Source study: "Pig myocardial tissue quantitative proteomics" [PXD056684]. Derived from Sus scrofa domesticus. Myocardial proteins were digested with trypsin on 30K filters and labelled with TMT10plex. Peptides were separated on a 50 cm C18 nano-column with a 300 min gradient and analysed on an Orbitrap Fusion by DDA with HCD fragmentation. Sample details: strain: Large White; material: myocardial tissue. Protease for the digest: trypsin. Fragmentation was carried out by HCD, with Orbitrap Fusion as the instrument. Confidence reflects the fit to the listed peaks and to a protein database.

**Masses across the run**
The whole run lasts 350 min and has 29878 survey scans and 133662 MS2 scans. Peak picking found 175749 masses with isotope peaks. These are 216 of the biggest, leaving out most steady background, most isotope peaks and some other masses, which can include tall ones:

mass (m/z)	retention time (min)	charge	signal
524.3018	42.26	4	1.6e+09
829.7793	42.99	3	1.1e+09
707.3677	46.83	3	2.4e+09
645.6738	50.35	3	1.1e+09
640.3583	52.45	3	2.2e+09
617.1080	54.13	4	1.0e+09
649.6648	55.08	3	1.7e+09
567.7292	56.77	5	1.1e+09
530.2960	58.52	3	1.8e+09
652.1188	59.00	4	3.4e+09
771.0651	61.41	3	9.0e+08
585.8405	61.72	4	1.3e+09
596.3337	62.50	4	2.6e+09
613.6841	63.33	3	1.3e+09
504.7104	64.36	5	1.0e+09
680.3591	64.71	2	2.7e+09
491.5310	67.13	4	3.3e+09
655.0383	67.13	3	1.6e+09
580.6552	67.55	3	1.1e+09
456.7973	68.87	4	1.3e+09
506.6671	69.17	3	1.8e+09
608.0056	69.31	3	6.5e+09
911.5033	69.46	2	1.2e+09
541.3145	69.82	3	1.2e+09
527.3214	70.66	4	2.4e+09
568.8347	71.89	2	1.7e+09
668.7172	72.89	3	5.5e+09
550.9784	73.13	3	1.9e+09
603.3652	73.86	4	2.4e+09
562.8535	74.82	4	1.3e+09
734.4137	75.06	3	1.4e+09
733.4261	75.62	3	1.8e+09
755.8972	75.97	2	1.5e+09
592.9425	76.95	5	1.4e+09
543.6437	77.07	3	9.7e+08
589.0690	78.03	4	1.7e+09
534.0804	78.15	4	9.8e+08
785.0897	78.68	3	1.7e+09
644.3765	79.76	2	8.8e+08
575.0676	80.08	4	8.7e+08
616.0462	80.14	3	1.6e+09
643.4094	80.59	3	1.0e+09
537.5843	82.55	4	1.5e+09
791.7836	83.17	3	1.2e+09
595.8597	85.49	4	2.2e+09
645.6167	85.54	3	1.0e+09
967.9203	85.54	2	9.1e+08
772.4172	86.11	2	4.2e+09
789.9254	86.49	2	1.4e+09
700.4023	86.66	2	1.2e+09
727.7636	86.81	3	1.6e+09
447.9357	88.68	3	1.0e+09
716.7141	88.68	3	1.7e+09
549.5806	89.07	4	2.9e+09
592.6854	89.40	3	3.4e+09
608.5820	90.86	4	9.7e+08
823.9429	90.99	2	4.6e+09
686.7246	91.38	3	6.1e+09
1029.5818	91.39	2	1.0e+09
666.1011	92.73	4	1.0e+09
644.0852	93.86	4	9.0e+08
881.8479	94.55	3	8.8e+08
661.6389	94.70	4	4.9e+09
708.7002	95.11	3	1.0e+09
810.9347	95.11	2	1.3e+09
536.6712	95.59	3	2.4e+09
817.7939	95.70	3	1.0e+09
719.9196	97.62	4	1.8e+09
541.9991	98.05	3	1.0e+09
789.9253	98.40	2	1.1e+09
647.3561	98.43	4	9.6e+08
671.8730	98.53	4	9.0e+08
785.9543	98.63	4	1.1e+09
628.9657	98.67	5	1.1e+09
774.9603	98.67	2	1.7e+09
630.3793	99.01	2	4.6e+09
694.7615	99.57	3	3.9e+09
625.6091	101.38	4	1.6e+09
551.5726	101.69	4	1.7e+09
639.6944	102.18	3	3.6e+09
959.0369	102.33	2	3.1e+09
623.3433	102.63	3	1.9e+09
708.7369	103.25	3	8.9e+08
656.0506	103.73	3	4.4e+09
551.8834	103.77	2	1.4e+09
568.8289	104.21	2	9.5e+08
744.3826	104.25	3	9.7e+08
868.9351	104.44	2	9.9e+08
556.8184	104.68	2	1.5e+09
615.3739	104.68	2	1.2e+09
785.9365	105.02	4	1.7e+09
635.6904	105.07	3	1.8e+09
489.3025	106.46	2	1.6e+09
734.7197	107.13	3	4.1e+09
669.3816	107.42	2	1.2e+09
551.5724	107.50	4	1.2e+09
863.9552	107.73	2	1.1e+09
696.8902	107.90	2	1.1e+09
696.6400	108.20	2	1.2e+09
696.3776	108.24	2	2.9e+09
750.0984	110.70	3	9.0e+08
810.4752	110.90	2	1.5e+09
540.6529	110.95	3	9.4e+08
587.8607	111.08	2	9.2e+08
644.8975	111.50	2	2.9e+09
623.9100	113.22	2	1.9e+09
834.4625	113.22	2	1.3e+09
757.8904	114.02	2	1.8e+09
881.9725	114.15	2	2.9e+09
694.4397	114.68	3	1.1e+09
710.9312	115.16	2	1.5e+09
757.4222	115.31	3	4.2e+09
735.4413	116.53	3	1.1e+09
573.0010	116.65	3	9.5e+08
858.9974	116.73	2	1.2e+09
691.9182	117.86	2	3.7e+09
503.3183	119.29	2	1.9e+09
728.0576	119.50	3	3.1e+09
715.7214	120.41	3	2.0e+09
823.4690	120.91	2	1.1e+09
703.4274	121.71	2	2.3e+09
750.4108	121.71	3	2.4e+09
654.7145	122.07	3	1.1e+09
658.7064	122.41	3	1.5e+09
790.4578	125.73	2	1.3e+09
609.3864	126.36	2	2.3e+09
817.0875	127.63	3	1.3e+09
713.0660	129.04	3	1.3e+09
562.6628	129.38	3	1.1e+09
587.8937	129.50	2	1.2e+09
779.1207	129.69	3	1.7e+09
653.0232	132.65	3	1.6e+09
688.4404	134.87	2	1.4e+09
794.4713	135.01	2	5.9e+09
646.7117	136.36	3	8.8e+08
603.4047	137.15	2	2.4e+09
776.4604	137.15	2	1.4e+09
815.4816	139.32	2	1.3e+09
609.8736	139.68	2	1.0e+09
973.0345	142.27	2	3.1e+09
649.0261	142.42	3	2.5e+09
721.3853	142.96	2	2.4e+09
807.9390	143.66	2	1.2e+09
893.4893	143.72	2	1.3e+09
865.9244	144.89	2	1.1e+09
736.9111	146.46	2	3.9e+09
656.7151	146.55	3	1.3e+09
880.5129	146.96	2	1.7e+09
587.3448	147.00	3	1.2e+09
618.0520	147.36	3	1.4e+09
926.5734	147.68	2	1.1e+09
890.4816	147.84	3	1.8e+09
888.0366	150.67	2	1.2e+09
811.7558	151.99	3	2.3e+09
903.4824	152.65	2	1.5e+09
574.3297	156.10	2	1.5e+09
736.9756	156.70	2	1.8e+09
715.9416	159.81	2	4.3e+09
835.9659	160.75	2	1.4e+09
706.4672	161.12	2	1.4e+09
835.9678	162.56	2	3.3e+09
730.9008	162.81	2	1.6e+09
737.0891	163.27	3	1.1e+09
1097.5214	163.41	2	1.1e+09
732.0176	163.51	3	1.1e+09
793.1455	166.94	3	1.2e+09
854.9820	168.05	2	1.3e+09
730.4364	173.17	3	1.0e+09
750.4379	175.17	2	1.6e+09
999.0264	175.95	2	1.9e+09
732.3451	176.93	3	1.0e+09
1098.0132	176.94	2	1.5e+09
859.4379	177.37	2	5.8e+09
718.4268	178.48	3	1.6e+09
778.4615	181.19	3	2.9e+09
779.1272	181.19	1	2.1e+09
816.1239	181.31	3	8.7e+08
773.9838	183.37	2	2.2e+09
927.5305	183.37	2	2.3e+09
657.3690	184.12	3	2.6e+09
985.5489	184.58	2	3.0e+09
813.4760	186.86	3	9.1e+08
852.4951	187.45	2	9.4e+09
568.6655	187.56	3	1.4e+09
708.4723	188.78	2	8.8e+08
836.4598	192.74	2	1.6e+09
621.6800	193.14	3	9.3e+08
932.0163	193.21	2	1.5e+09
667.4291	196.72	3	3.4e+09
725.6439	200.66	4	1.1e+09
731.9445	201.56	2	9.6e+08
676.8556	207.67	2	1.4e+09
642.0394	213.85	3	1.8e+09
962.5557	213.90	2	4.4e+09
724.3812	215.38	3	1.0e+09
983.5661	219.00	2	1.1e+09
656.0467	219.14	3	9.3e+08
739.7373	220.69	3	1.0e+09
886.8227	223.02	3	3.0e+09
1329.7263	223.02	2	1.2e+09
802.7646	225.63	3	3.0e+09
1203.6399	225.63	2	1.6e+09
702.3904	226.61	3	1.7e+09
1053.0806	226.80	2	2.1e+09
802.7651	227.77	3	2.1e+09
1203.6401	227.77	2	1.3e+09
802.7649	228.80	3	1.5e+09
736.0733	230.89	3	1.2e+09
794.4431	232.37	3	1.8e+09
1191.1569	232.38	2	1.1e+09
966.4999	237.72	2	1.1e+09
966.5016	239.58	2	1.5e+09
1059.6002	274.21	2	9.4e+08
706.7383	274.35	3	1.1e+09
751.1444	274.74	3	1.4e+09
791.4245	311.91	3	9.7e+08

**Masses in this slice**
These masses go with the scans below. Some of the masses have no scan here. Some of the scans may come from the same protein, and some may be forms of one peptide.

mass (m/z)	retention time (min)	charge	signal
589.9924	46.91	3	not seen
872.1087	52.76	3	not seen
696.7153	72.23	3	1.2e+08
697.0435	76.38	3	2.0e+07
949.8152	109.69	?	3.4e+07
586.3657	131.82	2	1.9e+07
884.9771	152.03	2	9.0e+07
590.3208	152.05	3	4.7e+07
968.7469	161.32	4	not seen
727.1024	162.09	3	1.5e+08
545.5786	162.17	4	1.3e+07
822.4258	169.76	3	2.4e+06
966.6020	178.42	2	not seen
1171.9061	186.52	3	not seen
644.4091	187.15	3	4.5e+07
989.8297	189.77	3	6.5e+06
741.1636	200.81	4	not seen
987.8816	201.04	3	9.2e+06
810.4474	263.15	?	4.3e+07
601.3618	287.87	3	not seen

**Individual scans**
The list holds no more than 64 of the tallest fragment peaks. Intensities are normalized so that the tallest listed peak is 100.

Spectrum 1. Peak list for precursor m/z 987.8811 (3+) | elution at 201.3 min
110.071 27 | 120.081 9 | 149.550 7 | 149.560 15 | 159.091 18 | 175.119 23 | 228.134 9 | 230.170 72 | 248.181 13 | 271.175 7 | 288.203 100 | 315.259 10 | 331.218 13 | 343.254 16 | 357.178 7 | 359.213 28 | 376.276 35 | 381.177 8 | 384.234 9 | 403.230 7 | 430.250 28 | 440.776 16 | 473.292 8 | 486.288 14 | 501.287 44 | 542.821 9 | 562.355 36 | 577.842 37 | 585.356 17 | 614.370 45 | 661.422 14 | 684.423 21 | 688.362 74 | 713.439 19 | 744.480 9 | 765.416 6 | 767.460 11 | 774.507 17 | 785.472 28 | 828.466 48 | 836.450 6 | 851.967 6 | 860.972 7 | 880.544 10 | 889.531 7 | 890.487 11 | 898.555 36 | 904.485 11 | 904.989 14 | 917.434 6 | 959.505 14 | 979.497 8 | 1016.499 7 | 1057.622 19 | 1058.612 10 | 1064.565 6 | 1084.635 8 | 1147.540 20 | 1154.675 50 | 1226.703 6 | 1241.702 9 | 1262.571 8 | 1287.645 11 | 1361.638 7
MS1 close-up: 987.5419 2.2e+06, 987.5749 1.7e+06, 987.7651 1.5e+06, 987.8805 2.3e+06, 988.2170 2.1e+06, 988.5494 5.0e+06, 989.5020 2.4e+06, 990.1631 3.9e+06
Possible peptides:
  (+229.16)-AGQVVTIWAAGAGATHSPPADLVWK(+229.16): confident
Peak assignments:
y1: 376.276
y2: 562.355
y3: 661.422
y3++: 331.218
y4: 774.507
y5: 889.531
y7: 1057.622
y8: 1154.675
y8++: 577.842
y9: 1241.702
b3: 486.288
b4: 585.356
b5: 684.423
b6: 785.472
b7: 898.555
b8: 1084.635
b10: 1226.703
b16++: 860.972
b17++: 904.485
b6-H2O: 767.460
b7-H2O: 880.544
b16-H2O++: 851.967
int. PPAD: 381.177
imm H: 110.071
imm W: 159.091
whole tag: 230.170
b17++ M+1: 904.989
Another precursor seems to contribute: (+229.16)-EAALVDMVNDGVEDLR, charge 2, m/z 988.00; its peaks: y1 175.119, y2 288.203, y3 403.230, b2 430.250, b3 501.287, b4 614.370, y6 688.362, b5 713.439, b6 828.466, y8 917.434, b7 959.505, y9 1016.499, y10 1147.540, y11 1262.571, b10 1287.645, y12 1361.638

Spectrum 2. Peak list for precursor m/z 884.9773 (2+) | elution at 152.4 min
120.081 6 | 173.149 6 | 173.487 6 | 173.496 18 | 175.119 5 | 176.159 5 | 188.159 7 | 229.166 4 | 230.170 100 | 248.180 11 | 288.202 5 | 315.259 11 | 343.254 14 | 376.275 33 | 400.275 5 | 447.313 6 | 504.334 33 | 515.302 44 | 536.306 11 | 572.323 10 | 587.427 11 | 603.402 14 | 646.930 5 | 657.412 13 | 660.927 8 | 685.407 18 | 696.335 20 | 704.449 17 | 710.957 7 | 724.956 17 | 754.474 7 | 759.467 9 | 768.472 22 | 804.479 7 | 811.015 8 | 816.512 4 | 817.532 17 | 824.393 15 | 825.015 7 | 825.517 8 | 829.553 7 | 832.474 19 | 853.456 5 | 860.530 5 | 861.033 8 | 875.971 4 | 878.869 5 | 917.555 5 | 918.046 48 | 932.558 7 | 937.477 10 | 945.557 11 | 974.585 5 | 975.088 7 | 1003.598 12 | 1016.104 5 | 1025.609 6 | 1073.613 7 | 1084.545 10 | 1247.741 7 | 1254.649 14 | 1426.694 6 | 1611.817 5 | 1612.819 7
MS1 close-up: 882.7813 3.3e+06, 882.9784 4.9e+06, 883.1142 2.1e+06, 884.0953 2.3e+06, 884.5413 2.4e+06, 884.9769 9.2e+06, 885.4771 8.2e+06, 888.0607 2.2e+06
Possible peptides:
  (+229.16)-LGDGLFLQC(+57.02)C(+57.02)K(+229.16): confident
Peak assignments:
y1: 376.275
y2: 536.306
y3: 696.335
y4: 824.393
y5: 937.477
y6: 1084.545
y8: 1254.649
y10: 1426.694
b1: 343.254
b2: 400.275
b3: 515.302
b4: 572.323
b5: 685.407
b6: 832.474
b7: 945.557
b8: 1073.613
a1: 315.259
a5: 657.412
a6: 804.479
prec-H2O++: 875.971
imm F: 120.081
whole tag: 230.170

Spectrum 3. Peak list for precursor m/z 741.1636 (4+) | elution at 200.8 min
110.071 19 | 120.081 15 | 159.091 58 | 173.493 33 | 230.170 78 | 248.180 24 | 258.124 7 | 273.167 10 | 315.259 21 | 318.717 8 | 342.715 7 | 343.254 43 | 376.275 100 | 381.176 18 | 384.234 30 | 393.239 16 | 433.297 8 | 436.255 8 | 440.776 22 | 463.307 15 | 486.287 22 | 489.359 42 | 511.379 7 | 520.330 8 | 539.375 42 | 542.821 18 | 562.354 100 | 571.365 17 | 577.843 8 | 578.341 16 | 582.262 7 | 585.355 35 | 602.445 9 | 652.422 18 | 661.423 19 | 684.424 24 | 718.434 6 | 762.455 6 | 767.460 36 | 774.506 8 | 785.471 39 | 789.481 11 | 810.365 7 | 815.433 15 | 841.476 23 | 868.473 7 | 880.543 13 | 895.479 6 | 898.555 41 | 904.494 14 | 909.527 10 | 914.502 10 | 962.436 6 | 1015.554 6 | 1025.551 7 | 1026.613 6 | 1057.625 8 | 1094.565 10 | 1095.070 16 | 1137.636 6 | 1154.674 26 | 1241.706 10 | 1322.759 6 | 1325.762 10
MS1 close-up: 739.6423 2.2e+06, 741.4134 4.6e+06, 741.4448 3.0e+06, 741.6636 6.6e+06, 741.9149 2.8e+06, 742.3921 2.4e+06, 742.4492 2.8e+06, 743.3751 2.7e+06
Same neutral mass as scan 1, at another charge and at about the same time. Recurring here: that scan's y1, y2, y3, y4, y7, y8, y8++ and y9.
Possible peptides:
  (+229.16)-AGQVVTIWAAGAGATHSPPADLVWK(+229.16): confident
Peak assignments:
y1: 376.275
y2: 562.354
y3: 661.423
y4: 774.506
y7: 1057.625
y8: 1154.674
y8++: 577.843
y9: 1241.706
y15++: 868.473
b3: 486.287
b4: 585.355
b5: 684.424
b6: 785.471
b7: 898.555
b21++: 1094.565
y2-NH3++: 273.167
b6-H2O: 767.460
b7-H2O: 880.543
b17-H2O++: 895.479
int. WA: 258.124
int. PPAD: 381.176
imm H: 110.071
imm W: 159.091
whole tag: 230.170
b21++ M+1: 1095.070
Another precursor seems to contribute: (+229.16)-LIDFLESGK(+229.16), charge 2, m/z 740.44; its peaks: y2 433.297, y3 520.330, b3 571.365, b4 718.434, y5 762.455, y6 909.527, y8 1137.636

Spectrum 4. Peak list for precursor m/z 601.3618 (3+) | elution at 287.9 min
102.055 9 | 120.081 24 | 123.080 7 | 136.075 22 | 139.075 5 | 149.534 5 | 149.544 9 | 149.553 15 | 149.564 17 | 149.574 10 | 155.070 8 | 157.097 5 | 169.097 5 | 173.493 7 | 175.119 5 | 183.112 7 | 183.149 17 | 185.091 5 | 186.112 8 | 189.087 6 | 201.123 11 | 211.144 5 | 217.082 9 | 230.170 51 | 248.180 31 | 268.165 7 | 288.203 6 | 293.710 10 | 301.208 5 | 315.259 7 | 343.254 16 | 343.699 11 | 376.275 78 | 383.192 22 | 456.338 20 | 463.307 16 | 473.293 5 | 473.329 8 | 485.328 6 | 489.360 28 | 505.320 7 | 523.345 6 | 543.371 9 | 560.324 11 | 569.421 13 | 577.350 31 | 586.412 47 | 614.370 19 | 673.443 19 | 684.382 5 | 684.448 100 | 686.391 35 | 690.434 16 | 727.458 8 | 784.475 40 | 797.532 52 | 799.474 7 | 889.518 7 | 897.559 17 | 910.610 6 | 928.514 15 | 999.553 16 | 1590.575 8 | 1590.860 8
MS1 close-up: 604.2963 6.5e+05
Possible peptides:
  (+229.16)-LK(+100.02)DLEALLNSK(+229.16): fairly confident
Peak assignments:
y1: 376.275
y2: 463.307
y3: 577.350
y4: 690.434
b1: 343.254
b3: 686.391
b3++: 343.699
b4: 799.474
b5: 928.514
b6: 999.553
y3-NH3: 560.324
a1: 315.259
a2: 543.371
imm E: 102.055
whole tag: 230.170

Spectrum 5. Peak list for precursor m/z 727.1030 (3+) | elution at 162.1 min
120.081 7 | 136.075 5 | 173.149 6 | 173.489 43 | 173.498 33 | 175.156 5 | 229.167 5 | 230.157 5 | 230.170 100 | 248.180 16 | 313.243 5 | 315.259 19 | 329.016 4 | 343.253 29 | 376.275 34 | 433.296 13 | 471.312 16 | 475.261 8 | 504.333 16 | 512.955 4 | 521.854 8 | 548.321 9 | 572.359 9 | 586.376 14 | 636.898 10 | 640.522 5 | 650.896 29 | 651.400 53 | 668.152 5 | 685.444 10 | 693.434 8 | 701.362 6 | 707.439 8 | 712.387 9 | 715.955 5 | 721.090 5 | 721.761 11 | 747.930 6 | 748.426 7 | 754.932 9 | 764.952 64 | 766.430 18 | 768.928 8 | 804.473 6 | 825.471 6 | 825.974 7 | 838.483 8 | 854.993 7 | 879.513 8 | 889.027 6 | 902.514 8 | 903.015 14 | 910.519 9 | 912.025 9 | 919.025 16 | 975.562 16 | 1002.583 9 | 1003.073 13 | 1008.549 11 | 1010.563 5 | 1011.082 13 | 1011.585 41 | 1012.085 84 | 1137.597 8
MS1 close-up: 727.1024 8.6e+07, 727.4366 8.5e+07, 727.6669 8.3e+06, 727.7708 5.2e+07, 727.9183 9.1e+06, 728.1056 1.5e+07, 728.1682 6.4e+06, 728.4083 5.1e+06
Possible peptides:
  (+229.16)-LQTLK(+229.16)EELDFQK(+229.16): confident
Peak assignments:
y1: 376.275
y2: 504.333
y3: 651.400
y4: 766.430
y5: 879.513
y6: 1008.549
y7: 1137.597
y8++: 747.930
y9++: 804.473
y10++: 854.993
y11++: 919.025
b1: 343.253
b2: 471.312
b3: 572.359
b4: 685.444
b5++: 521.854
b6++: 586.376
b7++: 650.896
b8++: 707.439
b9++: 764.952
b10++: 838.483
b11++: 902.514
y11-NH3++: 910.519
a1: 315.259
imm F: 120.081
whole tag: 230.170
y8++ M+1: 748.426
b11++ M+1: 903.015

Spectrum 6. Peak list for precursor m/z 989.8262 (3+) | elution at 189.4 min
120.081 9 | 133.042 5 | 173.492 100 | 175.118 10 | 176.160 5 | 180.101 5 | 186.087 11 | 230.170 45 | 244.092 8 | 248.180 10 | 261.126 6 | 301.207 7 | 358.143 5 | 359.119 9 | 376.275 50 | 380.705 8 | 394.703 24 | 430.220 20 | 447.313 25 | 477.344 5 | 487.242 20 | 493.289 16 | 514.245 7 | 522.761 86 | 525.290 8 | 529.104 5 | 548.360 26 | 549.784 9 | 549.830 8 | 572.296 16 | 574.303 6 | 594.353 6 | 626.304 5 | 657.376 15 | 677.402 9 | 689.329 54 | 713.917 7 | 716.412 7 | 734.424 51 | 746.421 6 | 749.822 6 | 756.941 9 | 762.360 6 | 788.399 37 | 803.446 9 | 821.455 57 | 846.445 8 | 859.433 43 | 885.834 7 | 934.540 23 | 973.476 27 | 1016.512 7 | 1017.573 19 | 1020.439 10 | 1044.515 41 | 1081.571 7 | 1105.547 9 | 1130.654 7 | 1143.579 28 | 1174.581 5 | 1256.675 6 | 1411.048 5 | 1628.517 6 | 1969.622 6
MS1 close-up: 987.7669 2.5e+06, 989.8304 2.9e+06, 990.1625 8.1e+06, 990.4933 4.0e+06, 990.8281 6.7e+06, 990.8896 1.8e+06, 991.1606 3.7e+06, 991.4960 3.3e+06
Possible peptides: unknown
Seems to contain ions of: (+229.16)-AEGSDVANAVLDGADC(+57.02)IM(+15.99)LSGETAK(+229.16), charge 3, m/z 990.16; its peaks: y1 376.275, y2 447.313, y3 548.360, b4 574.303, y4 677.402, b5 689.329, y5 734.424, b6 788.399, y6 821.455, b7 859.433, y7 934.540, b8 973.476, b9 1044.515, y8 1081.571, b10 1143.579, b11 1256.675

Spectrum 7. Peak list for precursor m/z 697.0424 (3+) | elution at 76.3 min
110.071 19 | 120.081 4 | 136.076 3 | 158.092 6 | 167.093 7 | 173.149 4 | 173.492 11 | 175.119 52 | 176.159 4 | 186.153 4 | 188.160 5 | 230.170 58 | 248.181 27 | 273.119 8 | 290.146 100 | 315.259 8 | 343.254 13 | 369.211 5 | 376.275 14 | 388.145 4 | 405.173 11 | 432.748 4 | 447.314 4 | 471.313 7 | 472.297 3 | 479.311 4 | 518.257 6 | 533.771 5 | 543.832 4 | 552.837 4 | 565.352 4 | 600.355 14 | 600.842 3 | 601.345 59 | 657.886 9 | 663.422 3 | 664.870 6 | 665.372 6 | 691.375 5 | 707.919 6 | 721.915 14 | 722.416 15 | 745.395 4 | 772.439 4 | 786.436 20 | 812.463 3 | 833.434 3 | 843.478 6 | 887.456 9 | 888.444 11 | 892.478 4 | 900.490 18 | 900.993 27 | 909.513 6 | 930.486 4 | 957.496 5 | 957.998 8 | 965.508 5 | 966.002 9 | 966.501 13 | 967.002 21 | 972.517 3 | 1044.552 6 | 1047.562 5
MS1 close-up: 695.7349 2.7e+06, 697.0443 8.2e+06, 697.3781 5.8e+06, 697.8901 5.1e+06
Possible peptides:
  (+229.16)-LQEK(+229.16)EDLQELN(+0.98)DR: confident
Peak assignments:
y1: 175.119
y2: 290.146
y3: 405.173
y4: 518.257
y7: 888.444
y10++: 745.395
b1: 343.254
b2: 471.313
b3: 600.355
b4++: 479.311
b5++: 543.832
b6++: 601.345
b7++: 657.886
b8++: 721.915
b9++: 786.436
b11++: 900.490
b12++: 957.998
y1-NH3: 158.092
y2-NH3: 273.119
y3-NH3: 388.145
a1: 315.259
prec-NH3+++: 691.375
whole tag: 230.170
b8++ M+1: 722.416
b11++ M+1: 900.993

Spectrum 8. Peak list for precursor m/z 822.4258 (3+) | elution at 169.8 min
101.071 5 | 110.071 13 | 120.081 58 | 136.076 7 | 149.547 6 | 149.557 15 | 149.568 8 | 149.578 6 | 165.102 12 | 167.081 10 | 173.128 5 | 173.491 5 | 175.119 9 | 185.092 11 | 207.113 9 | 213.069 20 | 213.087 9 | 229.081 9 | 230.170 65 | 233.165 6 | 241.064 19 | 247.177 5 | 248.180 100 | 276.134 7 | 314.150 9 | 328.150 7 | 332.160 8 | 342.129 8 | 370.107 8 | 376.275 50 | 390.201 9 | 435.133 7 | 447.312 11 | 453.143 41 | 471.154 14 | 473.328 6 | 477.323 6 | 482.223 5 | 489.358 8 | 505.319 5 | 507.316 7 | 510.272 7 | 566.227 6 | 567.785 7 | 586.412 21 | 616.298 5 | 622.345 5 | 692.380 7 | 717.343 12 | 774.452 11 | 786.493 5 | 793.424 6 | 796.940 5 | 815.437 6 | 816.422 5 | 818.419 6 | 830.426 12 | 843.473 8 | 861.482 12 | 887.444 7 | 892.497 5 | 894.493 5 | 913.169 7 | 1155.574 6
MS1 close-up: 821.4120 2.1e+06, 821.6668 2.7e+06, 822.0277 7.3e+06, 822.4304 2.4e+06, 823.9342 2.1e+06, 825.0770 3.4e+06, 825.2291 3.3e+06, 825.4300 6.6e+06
Possible peptides:
  (+229.16)-FSLDTVINPDDRVFEQGGAR: tentative
Peak assignments:
y1: 175.119
y9++: 510.272
y10++: 567.785
y16++: 887.444
b4: 692.380
b5: 793.424
b6: 892.497
y11-H2O++: 616.298
prec-H2O+++: 816.422
imm Q: 101.071
imm F: 120.081
whole tag: 230.170

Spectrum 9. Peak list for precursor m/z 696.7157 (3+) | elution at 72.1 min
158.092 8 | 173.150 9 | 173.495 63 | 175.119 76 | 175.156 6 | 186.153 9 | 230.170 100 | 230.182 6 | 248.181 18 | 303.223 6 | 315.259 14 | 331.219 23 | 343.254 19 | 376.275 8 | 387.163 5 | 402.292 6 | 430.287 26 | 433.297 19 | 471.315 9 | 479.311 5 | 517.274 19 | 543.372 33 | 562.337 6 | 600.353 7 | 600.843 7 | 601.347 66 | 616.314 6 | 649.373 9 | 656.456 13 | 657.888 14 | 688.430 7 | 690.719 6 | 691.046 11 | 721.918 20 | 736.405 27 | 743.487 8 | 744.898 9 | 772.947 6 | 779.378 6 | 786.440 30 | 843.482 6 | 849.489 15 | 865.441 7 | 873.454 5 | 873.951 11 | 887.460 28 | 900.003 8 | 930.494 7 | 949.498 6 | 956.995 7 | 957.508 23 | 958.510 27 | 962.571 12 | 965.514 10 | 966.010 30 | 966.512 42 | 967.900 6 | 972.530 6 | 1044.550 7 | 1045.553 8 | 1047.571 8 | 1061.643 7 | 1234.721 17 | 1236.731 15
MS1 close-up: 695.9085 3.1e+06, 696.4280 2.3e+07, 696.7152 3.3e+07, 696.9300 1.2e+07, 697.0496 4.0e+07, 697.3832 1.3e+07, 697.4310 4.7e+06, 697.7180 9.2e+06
Against scan 7, this peptide measures about 0.98 Da lighter. Recurring here: that scan's b2, b3, b4++, b6++, b7++, b8++, b9++ and y1. Moved by the same mass, divided by the ion's charge: that scan's b11++ to 900.003, b12++ to 957.508, y4 to 517.274, y7 to 887.460, y10++ to 744.898.
Possible peptides:
  (+229.16)-LQEK(+229.16)EDLQELNDR: confident
Peak assignments:
y1: 175.119
y4: 517.274
y7: 887.460
y10++: 744.898
y12++: 873.454
b1: 343.254
b2: 471.315
b3: 600.353
b4++: 479.311
b6++: 601.347
b7++: 657.888
b8++: 721.918
b9++: 786.440
b11++: 900.003
b12++: 957.508
y1-NH3: 158.092
y3-NH3: 387.163
b7-NH3++: 649.373
a1: 315.259
prec-H2O+++: 690.719
prec-NH3+++: 691.046
whole tag: 230.170
y12++ M+1: 873.951
Another precursor seems to contribute: (+229.16)-TVLISSEGK(+229.16), charge 2, m/z 696.43; its peaks: y1 376.275, b2 430.287, y2 433.297, b3 543.372, y3 562.337, b4 656.456, y5 736.405, b5 743.487, y6 849.489, y7 962.571, y8 1061.643

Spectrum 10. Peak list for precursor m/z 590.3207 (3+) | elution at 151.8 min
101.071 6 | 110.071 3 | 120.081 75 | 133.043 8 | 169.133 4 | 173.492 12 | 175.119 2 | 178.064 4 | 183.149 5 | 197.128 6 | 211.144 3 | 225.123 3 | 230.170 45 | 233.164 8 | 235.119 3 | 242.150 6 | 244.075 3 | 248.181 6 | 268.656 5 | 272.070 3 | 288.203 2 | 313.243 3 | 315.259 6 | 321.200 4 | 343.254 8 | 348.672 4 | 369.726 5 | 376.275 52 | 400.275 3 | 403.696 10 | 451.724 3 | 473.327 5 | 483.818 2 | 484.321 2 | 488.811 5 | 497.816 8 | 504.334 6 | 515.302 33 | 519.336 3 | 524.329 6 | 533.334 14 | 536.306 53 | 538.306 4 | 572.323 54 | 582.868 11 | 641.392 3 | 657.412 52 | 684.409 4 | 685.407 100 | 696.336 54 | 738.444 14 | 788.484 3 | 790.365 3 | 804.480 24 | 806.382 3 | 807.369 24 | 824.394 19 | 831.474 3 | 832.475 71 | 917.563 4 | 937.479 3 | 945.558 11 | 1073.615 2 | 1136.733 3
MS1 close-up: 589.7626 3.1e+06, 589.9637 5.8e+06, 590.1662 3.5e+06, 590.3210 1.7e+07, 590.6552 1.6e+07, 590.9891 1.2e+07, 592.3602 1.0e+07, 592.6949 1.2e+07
Same neutral mass as scan 2, in a different charge state. The peaks in common include that scan's b6, b7, b8, y1, y2, y3, y4 and y5.
Possible peptides:
  (+229.16)-LGDGLFLQC(+57.02)C(+57.02)K(+229.16): confident
Peak assignments:
y1: 376.275
y2: 536.306
y2++: 268.656
y3: 696.336
y3++: 348.672
y4: 824.394
y5: 937.479
b1: 343.254
b2: 400.275
b3: 515.302
b4: 572.323
b5: 685.407
b6: 832.475
b7: 945.558
b8: 1073.615
y4-H2O: 806.382
y4-NH3: 807.369
a1: 315.259
a5: 657.412
a6: 804.480
a7: 917.563
int. LQ: 242.150
imm Q: 101.071
imm F: 120.081
imm C(cam): 133.043
whole tag: 230.170

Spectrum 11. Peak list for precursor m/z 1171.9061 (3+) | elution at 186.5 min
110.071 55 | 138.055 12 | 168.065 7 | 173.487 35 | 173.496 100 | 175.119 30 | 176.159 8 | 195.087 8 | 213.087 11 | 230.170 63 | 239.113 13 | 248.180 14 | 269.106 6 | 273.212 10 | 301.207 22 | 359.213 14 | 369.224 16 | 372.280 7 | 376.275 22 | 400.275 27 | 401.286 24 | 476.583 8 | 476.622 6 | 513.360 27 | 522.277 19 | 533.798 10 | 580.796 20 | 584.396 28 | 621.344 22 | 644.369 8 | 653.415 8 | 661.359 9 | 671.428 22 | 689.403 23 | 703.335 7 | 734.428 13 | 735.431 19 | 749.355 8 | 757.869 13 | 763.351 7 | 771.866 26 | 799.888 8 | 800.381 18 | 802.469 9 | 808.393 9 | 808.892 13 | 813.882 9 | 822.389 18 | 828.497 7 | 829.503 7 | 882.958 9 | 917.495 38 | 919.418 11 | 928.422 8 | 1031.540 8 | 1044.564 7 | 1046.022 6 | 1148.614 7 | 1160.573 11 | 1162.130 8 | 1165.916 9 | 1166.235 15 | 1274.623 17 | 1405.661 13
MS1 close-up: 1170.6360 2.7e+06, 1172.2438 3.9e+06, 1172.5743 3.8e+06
Possible peptides:
  (+229.16)-AVLASMDNENMHTPDIGGQGTTSEAIQDIIR: confident
Peak assignments:
y1: 175.119
y3: 401.286
y5: 644.369
y7: 828.497
y9: 1044.564
b1: 301.207
b2: 400.275
b3: 513.360
b4: 584.396
b5: 671.428
b6: 802.469
b7: 917.495
b8: 1031.540
b9: 1160.573
b10: 1274.623
b11: 1405.661
b12++: 771.866
b13++: 822.389
b15++: 928.422
y20-H2O++: 1046.022
b5-H2O: 653.415
b12-NH3++: 763.351
b13-NH3++: 813.882
b15-H2O++: 919.418
a1: 273.212
a2: 372.280
prec-H2O+++: 1165.916
prec-NH3+++: 1166.235
int. PD: 213.087
int. HT: 239.113
int. MH: 269.106
imm H: 110.071
whole tag: 230.170
y7 M+1: 829.503

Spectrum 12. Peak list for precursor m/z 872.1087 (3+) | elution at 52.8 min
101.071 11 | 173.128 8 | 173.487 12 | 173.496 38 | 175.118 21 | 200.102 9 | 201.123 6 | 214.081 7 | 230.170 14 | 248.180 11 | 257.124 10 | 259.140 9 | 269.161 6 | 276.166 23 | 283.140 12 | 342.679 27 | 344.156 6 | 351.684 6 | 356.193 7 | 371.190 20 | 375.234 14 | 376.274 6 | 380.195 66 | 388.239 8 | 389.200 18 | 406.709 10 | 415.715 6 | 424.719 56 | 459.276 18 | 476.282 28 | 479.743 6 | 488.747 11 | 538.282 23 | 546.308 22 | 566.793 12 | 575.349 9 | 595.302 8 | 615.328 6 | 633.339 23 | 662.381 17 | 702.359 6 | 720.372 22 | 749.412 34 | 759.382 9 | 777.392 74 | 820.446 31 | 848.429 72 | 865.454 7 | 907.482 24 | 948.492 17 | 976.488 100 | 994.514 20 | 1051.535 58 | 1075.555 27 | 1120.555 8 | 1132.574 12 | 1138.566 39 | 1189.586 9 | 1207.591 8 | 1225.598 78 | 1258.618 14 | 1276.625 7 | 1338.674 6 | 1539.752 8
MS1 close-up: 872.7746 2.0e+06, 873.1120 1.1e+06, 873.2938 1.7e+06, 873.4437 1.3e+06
Possible peptides:
  (+229.16)-ASASSSGAQVGGSISSGSSASSVTVTR: confident
Peak assignments:
y1: 175.118
y2: 276.166
y3: 375.234
y4: 476.282
y5: 575.349
y6: 662.381
y7: 749.412
y8: 820.446
y9: 907.482
y10: 994.514
y11: 1051.535
y12: 1138.566
y13: 1225.598
y14: 1338.674
y17: 1539.752
b2: 388.239
b3: 459.276
b4: 546.308
b5: 633.339
b6: 720.372
b7: 777.392
b8: 848.429
b9: 976.488
b10: 1075.555
b11: 1132.574
b13: 1276.625
y2-NH3: 259.140
y12-H2O: 1120.555
y13-H2O: 1207.591
b5-H2O: 615.328
b6-H2O: 702.359
b7-H2O: 759.382
b13-H2O: 1258.618
a9: 948.492
int. SI-CO: 173.128
int. AQ: 200.102
int. SI: 201.123
int. GAQ: 257.124
int. SGAQ: 344.156
int. GAQV: 356.193
imm Q: 101.071
whole tag: 230.170

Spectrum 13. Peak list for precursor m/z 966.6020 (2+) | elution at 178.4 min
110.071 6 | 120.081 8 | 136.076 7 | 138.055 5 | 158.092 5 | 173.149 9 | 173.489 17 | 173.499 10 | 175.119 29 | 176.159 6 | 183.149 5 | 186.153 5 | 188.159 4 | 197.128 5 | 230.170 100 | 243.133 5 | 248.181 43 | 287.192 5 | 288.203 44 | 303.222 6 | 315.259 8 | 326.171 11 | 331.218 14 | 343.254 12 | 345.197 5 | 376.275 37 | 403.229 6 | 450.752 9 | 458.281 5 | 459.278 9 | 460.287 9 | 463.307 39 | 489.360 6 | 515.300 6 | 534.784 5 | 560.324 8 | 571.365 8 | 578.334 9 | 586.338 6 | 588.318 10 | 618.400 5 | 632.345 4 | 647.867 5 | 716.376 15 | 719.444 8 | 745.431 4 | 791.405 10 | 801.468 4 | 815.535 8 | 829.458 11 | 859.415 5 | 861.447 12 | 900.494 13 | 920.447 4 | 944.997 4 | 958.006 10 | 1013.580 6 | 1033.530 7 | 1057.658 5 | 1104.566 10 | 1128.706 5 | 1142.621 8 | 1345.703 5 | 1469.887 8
Relative to scan 4, the neutral mass is about 130.13 Da heavier. Shared peaks include that scan's b1, y1 and y2.
Possible peptides:
  (+229.16)-LK(+229.16)DLEALLN(+0.98)SK(+229.16): confident
Peak assignments:
y1: 376.275
y2: 463.307
y3: 578.334
b1: 343.254
b3: 815.535
b5: 1057.658
b6: 1128.706
b9: 1469.887
y3-H2O: 560.324
a1: 315.259
whole tag: 230.170

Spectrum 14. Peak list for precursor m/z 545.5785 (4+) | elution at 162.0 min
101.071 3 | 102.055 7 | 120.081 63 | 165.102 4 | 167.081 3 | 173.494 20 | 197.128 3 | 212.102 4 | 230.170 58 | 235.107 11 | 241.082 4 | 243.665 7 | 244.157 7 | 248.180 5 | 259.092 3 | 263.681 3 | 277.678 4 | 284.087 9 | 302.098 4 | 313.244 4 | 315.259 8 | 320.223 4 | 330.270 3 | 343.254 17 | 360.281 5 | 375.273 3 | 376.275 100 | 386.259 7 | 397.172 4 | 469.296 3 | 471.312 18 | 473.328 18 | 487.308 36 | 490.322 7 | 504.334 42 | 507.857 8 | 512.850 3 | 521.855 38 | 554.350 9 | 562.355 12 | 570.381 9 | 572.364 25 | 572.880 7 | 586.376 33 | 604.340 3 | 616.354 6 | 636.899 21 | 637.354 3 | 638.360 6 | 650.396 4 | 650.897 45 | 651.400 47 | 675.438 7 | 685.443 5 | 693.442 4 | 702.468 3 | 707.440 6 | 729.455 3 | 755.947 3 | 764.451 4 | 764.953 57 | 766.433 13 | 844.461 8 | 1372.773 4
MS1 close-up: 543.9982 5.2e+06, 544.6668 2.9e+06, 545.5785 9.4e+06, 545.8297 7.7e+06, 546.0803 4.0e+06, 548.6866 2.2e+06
The same neutral mass as scan 5, in a different charge state and at about the same time. Recurring here: scan 5's b6++, b7++, b8++, b9++, y1, y2, y3 and y4.
Possible peptides:
  (+229.16)-LQTLK(+229.16)EELDFQK(+229.16): confident
Peak assignments:
y1: 376.275
y2: 504.334
y3: 651.400
y4: 766.433
b1: 343.254
b2: 471.312
b3: 572.364
b4: 685.443
b5++: 521.855
b6++: 586.376
b7++: 650.897
b8++: 707.440
b9++: 764.953
y2-NH3: 487.308
y2-NH3++: 244.157
b3-H2O: 554.350
b5-H2O++: 512.850
b9-H2O++: 755.947
a1: 315.259
int. EE-H2O: 241.082
int. EE: 259.092
int. K(+229.16)EE: 616.354
imm Q: 101.071
imm E: 102.055
imm F: 120.081
whole tag: 230.170

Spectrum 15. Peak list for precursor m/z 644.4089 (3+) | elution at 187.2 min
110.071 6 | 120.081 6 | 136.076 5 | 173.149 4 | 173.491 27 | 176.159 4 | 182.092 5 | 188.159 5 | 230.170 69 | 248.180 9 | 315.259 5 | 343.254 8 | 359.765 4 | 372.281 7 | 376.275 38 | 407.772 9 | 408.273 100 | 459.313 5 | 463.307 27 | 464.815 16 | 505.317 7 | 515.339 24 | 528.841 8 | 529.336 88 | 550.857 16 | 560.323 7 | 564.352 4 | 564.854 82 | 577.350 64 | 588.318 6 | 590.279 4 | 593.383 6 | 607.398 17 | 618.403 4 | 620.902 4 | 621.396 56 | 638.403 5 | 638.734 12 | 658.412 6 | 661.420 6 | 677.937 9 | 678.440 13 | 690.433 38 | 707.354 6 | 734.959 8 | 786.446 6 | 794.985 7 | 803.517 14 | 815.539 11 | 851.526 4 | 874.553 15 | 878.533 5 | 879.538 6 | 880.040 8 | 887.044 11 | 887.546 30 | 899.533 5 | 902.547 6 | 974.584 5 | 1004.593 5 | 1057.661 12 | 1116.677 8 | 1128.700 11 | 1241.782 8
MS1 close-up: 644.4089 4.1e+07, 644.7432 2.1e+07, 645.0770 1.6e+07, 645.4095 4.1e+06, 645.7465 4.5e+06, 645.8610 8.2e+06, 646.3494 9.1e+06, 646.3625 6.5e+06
Against scan 13, this peptide measures about 0.98 Da lighter. Recurring here: that scan's b1, b3, b5, b6, y1 and y2. Moved by the same mass: scan 13's y3 to 577.350.
Possible peptides:
  (+229.16)-LK(+229.16)DLEALLNSK(+229.16): confident
Peak assignments:
y1: 376.275
y2: 463.307
y3: 577.350
y4: 690.433
y5: 803.517
y6: 874.553
y8: 1116.677
y10++: 794.985
b1: 343.254
b3: 815.539
b3++: 408.273
b4++: 464.815
b5: 1057.661
b5++: 529.336
b6: 1128.700
b6++: 564.854
b7: 1241.782
b7++: 621.396
b8++: 677.937
b9++: 734.959
y3-NH3: 560.323
a1: 315.259
prec-H2O+++: 638.403
prec-NH3+++: 638.734
whole tag: 230.170
b8++ M+1: 678.440

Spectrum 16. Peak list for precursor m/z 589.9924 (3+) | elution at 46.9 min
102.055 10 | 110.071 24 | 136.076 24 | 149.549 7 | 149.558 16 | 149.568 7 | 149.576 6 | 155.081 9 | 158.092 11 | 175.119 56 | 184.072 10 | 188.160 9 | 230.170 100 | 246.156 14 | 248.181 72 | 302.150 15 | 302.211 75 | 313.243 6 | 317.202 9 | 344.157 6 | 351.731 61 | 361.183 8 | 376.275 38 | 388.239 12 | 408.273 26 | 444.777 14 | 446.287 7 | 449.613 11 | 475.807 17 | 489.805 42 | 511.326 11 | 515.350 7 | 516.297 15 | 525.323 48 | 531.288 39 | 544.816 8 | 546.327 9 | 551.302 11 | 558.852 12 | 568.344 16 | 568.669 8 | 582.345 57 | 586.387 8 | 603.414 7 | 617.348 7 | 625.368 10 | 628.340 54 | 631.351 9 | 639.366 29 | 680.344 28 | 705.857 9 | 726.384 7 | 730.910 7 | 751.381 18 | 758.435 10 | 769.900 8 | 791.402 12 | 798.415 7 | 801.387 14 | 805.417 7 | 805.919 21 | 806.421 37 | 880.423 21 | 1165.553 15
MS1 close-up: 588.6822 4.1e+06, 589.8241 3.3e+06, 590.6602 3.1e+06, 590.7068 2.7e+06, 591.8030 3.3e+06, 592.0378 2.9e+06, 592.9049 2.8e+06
Possible peptides:
  (+229.16)-SAYEAELGDARK(+229.16): confident
Peak assignments:
y1: 376.275
y3: 603.414
y3++: 302.211
y6++: 444.777
y8++: 544.816
y11++: 726.384
b1: 317.202
b2: 388.239
b3: 551.302
b4: 680.344
b5: 751.381
b6: 880.423
b9: 1165.553
y2-NH3: 515.350
y3-NH3: 586.387
y5-NH3: 758.435
imm E: 102.055
imm Y: 136.076
whole tag: 230.170

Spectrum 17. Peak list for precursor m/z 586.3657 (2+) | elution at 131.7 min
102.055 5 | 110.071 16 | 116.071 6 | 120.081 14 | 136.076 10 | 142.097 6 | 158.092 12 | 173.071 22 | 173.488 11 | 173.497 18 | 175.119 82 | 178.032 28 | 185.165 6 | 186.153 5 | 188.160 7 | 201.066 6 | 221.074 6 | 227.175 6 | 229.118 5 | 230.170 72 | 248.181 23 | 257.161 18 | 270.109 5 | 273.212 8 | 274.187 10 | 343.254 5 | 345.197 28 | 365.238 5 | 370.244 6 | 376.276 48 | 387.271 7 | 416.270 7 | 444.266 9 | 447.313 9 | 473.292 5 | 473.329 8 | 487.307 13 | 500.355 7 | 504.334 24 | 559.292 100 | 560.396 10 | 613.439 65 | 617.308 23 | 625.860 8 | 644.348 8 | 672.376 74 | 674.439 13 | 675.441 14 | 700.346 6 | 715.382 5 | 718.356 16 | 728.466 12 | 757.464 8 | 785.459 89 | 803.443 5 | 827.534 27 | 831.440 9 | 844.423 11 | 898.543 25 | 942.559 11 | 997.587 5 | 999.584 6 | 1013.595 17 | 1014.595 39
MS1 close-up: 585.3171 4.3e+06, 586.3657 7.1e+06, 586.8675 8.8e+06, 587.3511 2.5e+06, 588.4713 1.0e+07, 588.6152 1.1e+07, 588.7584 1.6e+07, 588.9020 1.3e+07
Possible peptides:
  (+229.16)-DVDILIVR: confident
Peak assignments:
y1: 175.119
y2: 274.187
y3: 387.271
y4: 500.355
y5: 613.439
y6: 728.466
y7: 827.534
b1: 345.197
b2: 444.266
b3: 559.292
b4: 672.376
b5: 785.459
b6: 898.543
y1-NH3: 158.092
y2-NH3: 257.161
y3-NH3: 370.244
a2: 416.270
a5: 757.464
int. IL: 227.175
int. DI: 229.118
whole tag: 230.170

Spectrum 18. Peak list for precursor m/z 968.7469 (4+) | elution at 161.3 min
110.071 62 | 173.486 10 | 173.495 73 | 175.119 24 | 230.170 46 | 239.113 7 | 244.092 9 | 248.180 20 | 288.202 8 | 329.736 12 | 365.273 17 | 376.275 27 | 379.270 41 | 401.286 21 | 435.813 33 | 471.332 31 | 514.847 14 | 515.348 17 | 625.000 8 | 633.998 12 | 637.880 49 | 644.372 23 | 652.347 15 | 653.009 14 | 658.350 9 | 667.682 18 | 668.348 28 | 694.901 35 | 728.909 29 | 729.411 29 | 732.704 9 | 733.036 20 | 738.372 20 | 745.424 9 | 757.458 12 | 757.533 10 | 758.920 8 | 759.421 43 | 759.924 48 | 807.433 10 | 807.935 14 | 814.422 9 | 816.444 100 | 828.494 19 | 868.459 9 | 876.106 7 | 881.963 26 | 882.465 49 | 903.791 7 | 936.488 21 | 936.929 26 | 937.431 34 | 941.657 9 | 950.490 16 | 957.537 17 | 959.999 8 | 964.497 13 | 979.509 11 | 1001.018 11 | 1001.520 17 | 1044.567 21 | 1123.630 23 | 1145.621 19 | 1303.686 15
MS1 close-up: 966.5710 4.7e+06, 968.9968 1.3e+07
Possible peptides:
  (+229.16)-K(+229.16)AVLASMDNENMHTPDIGGQGTTSEAIQDIIR picked at isotope +1: confident
Peak assignments:
y1: 175.119
y2: 288.202
y3: 401.286
y5: 644.372
y6: 757.458
y7: 828.494
y8: 957.537
y9: 1044.567
y10: 1145.621
y12: 1303.686
y12++: 652.347
b2++: 329.736
b3: 757.533
b3++: 379.270
b4++: 435.813
b5: 941.657
b5++: 471.332
b6++: 514.847
b8++: 637.880
b9++: 694.901
b10++: 759.421
b11++: 816.444
b12++: 881.963
b13++: 950.490
b13+++: 633.998
b14++: 1001.018
b14+++: 667.682
b16+++: 738.372
b11-H2O++: 807.433
b11-NH3++: 807.935
int. HT: 239.113
int. NE: 244.092
imm H: 110.071
whole tag: 230.170
b6++ M+1: 515.348
b10++ M+1: 759.924
b12++ M+1: 882.465
b14++ M+1: 1001.520

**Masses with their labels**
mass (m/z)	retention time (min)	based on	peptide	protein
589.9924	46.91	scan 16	(+229.16)-SAYEAELGDARK(+229.16)	LMNA
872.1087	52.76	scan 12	(+229.16)-ASASSSGAQVGGSISSGSSASSVTVTR	LMNA
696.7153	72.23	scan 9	(+229.16)-LQEK(+229.16)EDLQELNDR	LMNA
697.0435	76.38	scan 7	(+229.16)-LQEK(+229.16)EDLQELN(+0.98)DR	LMNA
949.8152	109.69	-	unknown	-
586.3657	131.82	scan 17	(+229.16)-DVDILIVR	Isocitric dehydrogenase subunit gamma (A0A8D0V275)
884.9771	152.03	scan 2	(+229.16)-LGDGLFLQC(+57.02)C(+57.02)K(+229.16)	Isocitric dehydrogenase subunit gamma (A0A8D0V275)
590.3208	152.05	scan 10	(+229.16)-LGDGLFLQC(+57.02)C(+57.02)K(+229.16)	Isocitric dehydrogenase subunit gamma (A0A8D0V275)
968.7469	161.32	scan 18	(+229.16)-K(+229.16)AVLASMDNENMHTPDIGGQGTTSEAIQDIIR picked at isotope +1	Isocitric dehydrogenase subunit gamma (A0A8D0V275)
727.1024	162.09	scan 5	(+229.16)-LQTLK(+229.16)EELDFQK(+229.16)	LMNA
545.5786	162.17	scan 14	(+229.16)-LQTLK(+229.16)EELDFQK(+229.16)	LMNA
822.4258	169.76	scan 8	(+229.16)-FSLDTVINPDDRVFEQGGAR (uncertain)	ISCA2, if the peptide is right
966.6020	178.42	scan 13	(+229.16)-LK(+229.16)DLEALLN(+0.98)SK(+229.16)	LMNA
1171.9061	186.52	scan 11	(+229.16)-AVLASMDNENMHTPDIGGQGTTSEAIQDIIR	Isocitric dehydrogenase subunit gamma (A0A8D0V275)
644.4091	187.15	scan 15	(+229.16)-LK(+229.16)DLEALLNSK(+229.16)	LMNA
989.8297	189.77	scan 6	unknown	-
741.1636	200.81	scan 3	(+229.16)-AGQVVTIWAAGAGATHSPPADLVWK(+229.16)	LMNA
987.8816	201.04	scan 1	(+229.16)-AGQVVTIWAAGAGATHSPPADLVWK(+229.16)	LMNA
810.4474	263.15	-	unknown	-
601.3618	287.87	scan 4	(+229.16)-LK(+100.02)DLEALLNSK(+229.16)	LMNA

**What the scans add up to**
- Scans 1, 3, 4, 5, 7, 9, 12, 13, 14, 15 and 16: 6 peptides of Prelamin-A/C (LMNA, Q3ZD69). These scans cover residues 29-41, 79-90, 134-144, 197-208, 491-515 and 598-624 of its 664 residues.
- Scans 2, 10, 11, 17 and 18: 4 peptides of Isocitric dehydrogenase subunit gamma (A0A8D0V275). These scans cover residues 204-211, 271-281 and 423-454 of its 466 residues.